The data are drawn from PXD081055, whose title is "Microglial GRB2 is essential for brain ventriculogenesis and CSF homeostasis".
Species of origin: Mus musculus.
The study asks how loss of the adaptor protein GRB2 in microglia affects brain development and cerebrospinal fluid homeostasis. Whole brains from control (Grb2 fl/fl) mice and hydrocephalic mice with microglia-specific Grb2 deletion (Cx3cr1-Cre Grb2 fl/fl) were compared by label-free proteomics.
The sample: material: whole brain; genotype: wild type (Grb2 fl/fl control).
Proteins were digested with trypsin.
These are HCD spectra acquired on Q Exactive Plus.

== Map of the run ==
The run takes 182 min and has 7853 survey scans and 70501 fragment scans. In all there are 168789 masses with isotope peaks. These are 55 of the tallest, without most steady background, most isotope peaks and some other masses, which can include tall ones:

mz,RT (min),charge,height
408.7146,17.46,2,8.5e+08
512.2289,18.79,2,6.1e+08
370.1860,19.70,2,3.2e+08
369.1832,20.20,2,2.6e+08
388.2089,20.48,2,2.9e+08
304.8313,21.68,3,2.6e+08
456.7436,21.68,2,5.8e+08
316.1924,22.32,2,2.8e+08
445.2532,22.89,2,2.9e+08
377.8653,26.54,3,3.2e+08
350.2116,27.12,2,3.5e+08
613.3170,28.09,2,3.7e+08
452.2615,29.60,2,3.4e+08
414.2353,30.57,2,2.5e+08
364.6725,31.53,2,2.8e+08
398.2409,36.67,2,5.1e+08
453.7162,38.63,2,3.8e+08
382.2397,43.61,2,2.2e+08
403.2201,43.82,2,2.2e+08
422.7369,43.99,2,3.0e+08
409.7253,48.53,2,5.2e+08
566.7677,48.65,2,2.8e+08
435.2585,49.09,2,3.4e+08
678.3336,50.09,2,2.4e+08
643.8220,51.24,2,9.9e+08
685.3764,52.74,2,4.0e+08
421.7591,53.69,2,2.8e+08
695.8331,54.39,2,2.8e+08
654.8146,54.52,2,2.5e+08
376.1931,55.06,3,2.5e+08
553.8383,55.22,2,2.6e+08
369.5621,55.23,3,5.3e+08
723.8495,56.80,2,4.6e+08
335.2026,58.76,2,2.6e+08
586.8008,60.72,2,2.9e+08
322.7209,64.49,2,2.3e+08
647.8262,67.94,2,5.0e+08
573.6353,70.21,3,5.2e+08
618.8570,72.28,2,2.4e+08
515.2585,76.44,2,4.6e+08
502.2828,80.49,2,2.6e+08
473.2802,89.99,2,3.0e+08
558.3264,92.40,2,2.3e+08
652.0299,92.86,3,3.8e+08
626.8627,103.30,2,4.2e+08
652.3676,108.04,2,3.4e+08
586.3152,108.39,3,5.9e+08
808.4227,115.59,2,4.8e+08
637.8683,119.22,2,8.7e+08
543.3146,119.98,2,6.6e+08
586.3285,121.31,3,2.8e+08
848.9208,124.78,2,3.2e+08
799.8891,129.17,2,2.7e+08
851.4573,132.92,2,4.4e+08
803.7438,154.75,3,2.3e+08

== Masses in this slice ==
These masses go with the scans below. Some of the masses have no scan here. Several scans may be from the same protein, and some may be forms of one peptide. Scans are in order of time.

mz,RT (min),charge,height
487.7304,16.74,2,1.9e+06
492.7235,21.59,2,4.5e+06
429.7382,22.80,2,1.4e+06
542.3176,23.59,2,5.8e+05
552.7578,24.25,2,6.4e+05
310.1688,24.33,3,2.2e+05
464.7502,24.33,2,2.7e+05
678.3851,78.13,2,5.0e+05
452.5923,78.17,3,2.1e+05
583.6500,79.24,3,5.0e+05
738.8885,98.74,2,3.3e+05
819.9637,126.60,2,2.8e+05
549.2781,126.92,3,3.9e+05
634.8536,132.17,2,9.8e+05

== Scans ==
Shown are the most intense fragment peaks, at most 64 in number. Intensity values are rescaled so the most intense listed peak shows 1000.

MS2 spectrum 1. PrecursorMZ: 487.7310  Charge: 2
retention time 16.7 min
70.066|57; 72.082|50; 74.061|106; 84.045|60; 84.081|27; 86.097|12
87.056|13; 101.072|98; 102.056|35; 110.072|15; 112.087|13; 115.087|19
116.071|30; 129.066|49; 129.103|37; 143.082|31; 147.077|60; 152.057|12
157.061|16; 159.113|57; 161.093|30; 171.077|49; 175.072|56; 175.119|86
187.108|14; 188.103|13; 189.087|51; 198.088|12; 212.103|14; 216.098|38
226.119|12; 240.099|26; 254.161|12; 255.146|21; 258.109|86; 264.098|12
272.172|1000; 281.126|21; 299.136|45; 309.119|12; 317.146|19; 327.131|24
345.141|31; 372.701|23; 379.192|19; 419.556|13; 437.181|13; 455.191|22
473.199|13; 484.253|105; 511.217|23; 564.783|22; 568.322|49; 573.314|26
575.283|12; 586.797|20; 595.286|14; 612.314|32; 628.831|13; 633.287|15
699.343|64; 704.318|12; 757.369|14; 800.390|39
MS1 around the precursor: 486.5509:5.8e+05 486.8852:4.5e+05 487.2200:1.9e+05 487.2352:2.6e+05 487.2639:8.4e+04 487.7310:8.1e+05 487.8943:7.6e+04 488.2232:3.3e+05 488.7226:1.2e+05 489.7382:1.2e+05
Ions assigned:
  175.119 y1
  272.172 y2
  484.253 y4
  612.314 y5
  699.343 y6
  800.390 y7
  175.072 b2
  254.161 y2-H2O
  255.146 y2-NH3
  595.286 y5-NH3
  157.061 b2-H2O
  258.109 b3-H2O
  345.141 b4-H2O
  473.199 b5-H2O
  147.077 a2
  161.093 ST-CO internal
  171.077 ST-H2O internal
  188.103 SQ-CO internal
  189.087 ST internal
  198.088 SQ-H2O internal
  216.098 SQ internal
  226.119 QP internal
  299.136 TSQ-H2O internal
  317.146 TSQ internal
  70.066 imm P
  74.061 imm T
  84.045 imm Q-NH3
  101.072 imm Q
  112.087 imm R-NH3
ID: SSTSQPDPR 99%

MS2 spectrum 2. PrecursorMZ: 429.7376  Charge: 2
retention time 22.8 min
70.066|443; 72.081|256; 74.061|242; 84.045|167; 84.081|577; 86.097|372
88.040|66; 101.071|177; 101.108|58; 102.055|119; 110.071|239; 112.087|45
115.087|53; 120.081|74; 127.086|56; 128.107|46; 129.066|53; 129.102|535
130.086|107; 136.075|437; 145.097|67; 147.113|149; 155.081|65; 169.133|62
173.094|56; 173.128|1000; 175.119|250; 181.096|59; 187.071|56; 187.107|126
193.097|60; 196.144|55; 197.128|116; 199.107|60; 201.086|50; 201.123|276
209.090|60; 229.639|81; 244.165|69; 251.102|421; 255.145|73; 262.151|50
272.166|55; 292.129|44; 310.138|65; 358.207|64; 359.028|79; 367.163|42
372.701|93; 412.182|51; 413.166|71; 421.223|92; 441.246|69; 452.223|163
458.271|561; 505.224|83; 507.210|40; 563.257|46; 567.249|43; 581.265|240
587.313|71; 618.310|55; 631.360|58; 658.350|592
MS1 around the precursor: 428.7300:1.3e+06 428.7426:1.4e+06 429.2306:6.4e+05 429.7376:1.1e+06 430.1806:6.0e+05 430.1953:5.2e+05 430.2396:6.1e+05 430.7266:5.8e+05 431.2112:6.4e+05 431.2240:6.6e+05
Ions assigned:
  175.119 y1
  262.151 y2
  458.271 y4
  229.639 y4++
  587.313 y5
  658.350 y6
  201.123 b2
  441.246 y4-NH3
  74.061 a1
  173.128 a2
  244.165 a3
  421.223 prec-NH3++
  169.133 PV-CO internal
  173.094 AE-CO internal
  187.107 VS internal
  197.128 PV internal
  201.086 AE internal
  70.066 imm P
  72.081 imm V
  84.045 imm E-H2O
  102.055 imm E
  112.087 imm R-NH3
ID: TVAEPVSR 99%

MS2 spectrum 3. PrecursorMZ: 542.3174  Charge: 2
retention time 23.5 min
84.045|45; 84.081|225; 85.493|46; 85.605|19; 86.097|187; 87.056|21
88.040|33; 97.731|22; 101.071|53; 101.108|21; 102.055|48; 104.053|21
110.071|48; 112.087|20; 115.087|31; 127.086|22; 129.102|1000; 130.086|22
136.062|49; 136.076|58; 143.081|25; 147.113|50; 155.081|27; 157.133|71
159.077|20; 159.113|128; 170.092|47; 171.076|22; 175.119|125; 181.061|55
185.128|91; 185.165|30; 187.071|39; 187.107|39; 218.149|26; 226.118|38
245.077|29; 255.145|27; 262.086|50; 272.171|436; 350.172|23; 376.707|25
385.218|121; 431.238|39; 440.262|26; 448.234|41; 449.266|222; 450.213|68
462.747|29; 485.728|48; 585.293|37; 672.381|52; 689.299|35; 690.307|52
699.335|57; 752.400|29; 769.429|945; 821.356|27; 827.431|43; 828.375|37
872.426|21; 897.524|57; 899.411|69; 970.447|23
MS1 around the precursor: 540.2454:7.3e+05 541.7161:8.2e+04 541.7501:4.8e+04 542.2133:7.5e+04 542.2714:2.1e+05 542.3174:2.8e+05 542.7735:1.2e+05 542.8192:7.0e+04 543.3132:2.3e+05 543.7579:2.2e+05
Ions assigned:
  175.119 y1
  431.238 y4
  672.381 y6
  769.429 y7
  385.218 y7++
  897.524 y8
  449.266 y8++
  187.107 b2
  752.400 y7-NH3
  376.707 y7-NH3++
  159.113 a2
  84.045 imm Q-NH3
  84.081 imm K-NH3
  86.097 imm L/I
  101.071 imm Q
  101.108 imm K
  112.087 imm R-NH3
ID: SVKPQLAQGR 98%

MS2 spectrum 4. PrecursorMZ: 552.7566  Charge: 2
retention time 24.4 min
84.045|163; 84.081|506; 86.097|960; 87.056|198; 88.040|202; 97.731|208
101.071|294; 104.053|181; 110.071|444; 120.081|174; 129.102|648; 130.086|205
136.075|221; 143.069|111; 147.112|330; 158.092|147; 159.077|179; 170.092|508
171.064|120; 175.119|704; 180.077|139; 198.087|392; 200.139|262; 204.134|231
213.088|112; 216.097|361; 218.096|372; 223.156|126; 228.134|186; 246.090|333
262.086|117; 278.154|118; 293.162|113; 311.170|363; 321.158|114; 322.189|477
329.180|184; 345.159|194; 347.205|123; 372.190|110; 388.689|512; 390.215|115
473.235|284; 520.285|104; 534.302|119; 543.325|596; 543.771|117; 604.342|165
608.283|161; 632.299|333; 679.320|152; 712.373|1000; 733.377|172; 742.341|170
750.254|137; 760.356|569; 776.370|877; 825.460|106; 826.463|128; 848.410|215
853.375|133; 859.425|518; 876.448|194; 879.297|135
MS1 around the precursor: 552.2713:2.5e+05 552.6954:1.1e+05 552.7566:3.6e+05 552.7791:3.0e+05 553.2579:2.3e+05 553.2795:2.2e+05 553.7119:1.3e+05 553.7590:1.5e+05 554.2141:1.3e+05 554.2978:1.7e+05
Ions assigned:
  175.119 y1
  632.299 y5
  760.356 y6
  859.425 y7
  246.090 b2
  345.159 b3
  158.092 y1-NH3
  742.341 y6-H2O
  87.056 a1
  218.096 a2
  84.045 imm E-H2O
  101.071 imm Q
  104.053 imm M
ID: NMVQAEQER 95%
Looks chimeric with: QSIPATM[+15.9949]NAR, charge 2, m/z 552.78; its peaks: b2 216.097, b3 329.180, y5 608.283, y6 679.320, y7 776.370

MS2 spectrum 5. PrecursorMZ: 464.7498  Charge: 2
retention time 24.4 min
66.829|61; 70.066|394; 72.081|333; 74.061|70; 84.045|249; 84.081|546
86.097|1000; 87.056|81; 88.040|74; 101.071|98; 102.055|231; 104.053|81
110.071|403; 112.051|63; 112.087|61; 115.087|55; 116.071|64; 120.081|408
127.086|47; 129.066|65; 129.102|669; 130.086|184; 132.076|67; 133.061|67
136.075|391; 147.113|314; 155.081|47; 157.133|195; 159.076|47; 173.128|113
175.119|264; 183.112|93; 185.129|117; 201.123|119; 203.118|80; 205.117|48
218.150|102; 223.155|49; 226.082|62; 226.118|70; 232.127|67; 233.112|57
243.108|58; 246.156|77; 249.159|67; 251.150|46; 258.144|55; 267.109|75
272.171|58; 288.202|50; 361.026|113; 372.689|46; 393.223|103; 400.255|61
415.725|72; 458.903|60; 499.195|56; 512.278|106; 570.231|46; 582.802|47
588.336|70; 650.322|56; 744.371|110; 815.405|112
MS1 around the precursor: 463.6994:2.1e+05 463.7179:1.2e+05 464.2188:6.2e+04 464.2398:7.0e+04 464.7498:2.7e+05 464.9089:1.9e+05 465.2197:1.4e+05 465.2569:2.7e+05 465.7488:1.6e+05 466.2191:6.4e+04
Ions assigned:
  147.113 y1
  512.278 y4
  744.371 y6
  372.689 y6++
  815.405 y7
  185.129 b2
  129.102 y1-H2O
  130.086 y1-NH3
  157.133 a2
  499.195 TMHE internal
  72.081 imm V
  74.061 imm T
  84.045 imm E-H2O
  84.081 imm K-NH3
  86.097 imm L/I
  102.055 imm E
  104.053 imm M
  110.071 imm H
ID: IATMHEVK 98%

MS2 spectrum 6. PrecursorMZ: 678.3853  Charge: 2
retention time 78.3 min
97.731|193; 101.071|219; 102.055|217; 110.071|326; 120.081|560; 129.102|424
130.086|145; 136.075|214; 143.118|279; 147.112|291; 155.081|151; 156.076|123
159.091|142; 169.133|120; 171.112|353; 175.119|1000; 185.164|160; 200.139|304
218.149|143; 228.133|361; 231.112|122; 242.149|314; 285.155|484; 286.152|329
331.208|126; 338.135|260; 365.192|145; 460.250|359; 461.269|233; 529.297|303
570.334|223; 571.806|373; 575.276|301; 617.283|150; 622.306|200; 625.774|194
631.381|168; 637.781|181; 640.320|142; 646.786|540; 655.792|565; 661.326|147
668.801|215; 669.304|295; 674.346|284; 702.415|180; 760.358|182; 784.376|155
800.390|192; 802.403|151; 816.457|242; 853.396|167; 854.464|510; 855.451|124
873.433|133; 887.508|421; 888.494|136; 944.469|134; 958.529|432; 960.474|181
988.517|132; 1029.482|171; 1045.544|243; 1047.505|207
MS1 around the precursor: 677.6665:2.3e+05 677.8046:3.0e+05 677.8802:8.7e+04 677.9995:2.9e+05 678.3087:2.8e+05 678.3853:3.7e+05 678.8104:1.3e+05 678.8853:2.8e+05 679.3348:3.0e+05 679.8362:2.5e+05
Ions assigned:
  147.112 y1
  218.149 y2
  461.269 y5
  631.381 y7
  702.415 y8
  816.457 y9
  958.529 y11
  171.112 b2
  285.155 b3
  129.102 y1-H2O
  130.086 y1-NH3
  200.139 y2-H2O
  143.118 a2
  242.149 AAV internal
ID: GLNLAANAAVTAAAK 99%

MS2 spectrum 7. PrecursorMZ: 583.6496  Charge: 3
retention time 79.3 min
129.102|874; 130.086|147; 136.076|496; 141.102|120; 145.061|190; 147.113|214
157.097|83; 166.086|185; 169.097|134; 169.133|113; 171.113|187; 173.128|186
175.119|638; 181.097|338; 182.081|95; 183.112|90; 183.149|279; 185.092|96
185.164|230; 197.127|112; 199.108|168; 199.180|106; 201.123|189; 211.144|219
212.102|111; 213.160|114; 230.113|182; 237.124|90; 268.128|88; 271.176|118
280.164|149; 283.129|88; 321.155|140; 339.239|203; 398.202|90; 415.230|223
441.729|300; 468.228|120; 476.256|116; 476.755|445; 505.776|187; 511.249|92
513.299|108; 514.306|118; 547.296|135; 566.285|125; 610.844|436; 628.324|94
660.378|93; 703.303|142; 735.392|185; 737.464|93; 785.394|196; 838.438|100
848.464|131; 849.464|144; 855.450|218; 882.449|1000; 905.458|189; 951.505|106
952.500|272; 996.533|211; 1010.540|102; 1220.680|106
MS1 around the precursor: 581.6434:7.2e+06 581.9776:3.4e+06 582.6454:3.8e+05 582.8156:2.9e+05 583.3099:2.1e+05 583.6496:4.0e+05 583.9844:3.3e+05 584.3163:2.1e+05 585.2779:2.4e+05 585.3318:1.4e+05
Ions assigned:
  147.113 y1
  415.230 y4
  785.394 y7
  882.449 y8
  441.729 y8++
  1010.540 y9
  505.776 y9++
  1220.680 y11
  610.844 y11++
  660.378 y12++
  145.061 b2
  129.102 y1-H2O
  130.086 y1-NH3
  398.202 y4-NH3
  511.249 b6-H2O
  339.239 PIK internal
  468.228 PPC[+57.0215]I internal
ID: SGSPTVPIKPPC[+57.0215]IPNGK 99%

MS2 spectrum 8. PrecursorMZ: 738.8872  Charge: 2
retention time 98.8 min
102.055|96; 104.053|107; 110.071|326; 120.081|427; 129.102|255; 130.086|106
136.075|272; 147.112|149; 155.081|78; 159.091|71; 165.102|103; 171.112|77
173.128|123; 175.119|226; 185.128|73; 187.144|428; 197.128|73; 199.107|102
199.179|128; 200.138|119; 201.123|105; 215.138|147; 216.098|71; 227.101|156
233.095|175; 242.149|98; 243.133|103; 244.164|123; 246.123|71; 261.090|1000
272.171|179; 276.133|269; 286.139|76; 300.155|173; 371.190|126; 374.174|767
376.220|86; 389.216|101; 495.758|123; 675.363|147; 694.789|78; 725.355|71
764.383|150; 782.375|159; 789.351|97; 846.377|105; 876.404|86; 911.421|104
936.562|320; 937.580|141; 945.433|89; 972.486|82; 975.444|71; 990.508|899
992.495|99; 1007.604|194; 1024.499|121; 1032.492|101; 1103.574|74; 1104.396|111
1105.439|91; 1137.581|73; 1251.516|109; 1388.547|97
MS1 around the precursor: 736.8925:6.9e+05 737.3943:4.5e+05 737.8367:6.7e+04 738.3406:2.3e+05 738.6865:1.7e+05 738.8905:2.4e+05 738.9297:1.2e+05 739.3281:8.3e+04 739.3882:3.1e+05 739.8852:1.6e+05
Ions assigned:
  147.112 y1
  376.220 y3
  990.508 y9
  495.758 y9++
  261.090 b2
  374.174 b3
  129.102 y1-H2O
  130.086 y1-NH3
  233.095 a2
  102.055 imm E
  104.053 imm M
ID: MELLPETSSLTQK 90%

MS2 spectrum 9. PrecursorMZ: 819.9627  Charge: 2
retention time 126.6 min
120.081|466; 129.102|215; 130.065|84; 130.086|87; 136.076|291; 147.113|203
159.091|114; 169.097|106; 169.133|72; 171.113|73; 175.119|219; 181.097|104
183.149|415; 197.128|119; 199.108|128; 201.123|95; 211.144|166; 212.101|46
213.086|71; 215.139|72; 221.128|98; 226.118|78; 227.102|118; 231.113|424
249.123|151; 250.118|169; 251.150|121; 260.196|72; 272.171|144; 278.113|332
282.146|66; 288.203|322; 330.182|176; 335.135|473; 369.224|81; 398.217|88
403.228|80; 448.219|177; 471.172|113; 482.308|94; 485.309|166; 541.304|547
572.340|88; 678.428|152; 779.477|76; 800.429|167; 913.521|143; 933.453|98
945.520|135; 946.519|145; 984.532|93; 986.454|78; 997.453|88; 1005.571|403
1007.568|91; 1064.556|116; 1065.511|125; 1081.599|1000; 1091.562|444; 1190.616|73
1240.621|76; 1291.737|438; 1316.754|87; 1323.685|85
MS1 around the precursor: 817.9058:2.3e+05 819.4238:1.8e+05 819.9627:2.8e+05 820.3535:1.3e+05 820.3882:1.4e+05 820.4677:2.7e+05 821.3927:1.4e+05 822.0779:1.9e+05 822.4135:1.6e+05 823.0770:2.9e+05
Ions assigned:
  147.113 y1
  260.196 y2
  485.309 y4
  572.340 y5
  800.429 y7
  913.521 y8
  984.532 y9
  1081.599 y10
  541.304 y10++
  1291.737 y12
  249.123 b2
  129.102 y1-H2O
  130.086 y1-NH3
  231.113 b2-H2O
  330.182 b3-H2O
  221.128 a2
  120.081 imm F
ID: FTVPIPALNNSPQLK 99%

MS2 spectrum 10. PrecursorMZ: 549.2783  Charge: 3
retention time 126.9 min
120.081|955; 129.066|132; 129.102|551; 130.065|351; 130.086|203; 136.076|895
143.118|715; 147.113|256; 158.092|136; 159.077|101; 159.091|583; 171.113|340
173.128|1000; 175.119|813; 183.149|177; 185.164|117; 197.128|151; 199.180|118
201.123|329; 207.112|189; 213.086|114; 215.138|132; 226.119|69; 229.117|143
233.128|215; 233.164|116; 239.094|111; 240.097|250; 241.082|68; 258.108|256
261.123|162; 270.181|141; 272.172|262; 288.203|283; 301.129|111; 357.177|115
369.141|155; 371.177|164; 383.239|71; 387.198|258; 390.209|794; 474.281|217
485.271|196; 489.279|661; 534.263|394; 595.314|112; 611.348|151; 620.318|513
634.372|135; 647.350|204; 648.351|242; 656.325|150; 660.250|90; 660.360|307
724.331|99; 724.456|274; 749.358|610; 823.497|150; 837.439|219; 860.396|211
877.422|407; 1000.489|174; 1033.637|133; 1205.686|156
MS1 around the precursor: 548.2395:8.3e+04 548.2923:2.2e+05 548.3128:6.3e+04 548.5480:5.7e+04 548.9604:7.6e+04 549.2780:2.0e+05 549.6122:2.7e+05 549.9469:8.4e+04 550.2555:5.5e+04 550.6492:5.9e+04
Ions assigned:
  175.119 y1
  390.209 y3
  489.279 y4
  620.318 y5
  749.358 y6
  877.422 y7
  171.113 b2
  270.181 b3
  656.325 b6
  158.092 y1-NH3
  860.396 y7-NH3
  143.118 a2
  357.177 VEQ internal
ID: GIVEQEIQEMVSQR 99%

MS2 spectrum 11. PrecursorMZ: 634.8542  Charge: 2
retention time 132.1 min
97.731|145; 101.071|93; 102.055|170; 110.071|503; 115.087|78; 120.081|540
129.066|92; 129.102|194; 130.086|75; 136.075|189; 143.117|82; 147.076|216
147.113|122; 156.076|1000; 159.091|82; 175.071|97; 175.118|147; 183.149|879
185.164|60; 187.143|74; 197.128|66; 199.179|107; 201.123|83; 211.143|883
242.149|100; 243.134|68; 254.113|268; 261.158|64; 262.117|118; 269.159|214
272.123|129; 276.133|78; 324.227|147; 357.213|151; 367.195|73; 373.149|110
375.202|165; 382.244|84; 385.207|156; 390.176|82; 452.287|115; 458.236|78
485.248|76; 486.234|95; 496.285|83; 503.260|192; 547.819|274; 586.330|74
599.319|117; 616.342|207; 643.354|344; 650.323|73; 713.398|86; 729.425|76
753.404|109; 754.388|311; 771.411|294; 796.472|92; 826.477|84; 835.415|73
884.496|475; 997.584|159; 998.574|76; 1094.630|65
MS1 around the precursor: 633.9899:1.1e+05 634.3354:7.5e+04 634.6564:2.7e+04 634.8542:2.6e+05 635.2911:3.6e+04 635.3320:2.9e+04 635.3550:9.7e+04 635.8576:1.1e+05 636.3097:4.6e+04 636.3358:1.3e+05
Ions assigned:
  156.076 y1
  269.159 y2
  382.244 y3
  496.285 y4
  643.354 y5
  771.411 y6
  884.496 y7
  997.584 y8
  1094.630 y9
  547.819 y9++
  175.071 b2
  272.123 b3
  385.207 b4
  754.388 y6-NH3
  254.113 b3-H2O
  367.195 b4-H2O
  147.076 a2
  357.213 a4
  183.149 PL-CO internal
  211.143 PL internal
  242.149 IQ internal
  262.117 FN internal
  276.133 QF internal
  324.227 PLI internal
  375.202 FNL internal
  390.176 QFN internal
  452.287 PLIQ internal
  503.260 IQFN internal
  713.398 PLIQFN internal
  101.071 imm Q
  110.071 imm H
  120.081 imm F
ID: SSPLIQFNLLH 99%

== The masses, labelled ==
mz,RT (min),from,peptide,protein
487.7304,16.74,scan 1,SSTSQPDPR,Reep2
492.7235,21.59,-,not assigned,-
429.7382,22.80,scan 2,TVAEPVSR,Htt
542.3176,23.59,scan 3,SVKPQLAQGR,Lsm14a
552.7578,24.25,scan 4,NMVQAEQER,Htt
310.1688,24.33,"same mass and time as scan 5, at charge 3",IATMHEVK,Gfm1
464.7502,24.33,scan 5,IATMHEVK,Gfm1
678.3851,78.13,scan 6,GLNLAANAAVTAAAK,Reep2
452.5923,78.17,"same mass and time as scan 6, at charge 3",GLNLAANAAVTAAAK,Reep2
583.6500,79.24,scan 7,SGSPTVPIKPPC[+57.0215]IPNGK,Camk2d
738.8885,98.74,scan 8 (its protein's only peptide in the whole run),MELLPETSSLTQK,Cfap36 (rests on one peptide)
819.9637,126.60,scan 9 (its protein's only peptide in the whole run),FTVPIPALNNSPQLK,Snx15 (rests on one peptide)
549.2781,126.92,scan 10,GIVEQEIQEMVSQR,Htt
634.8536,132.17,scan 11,SSPLIQFNLLH,Ap2a2

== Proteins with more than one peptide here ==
- Scans 1 and 6: 2 peptides of Receptor expression-enhancing protein 2 (Reep2, Q8VCD6). These scans cover residues 125-139 and 198-206 of its 254 residues.
- Scans 2, 4 and 10: 3 peptides of Huntingtin (Htt, P42859). These scans cover residues 1357-1365, 2529-2542 and 2735-2742 of its 3119 residues.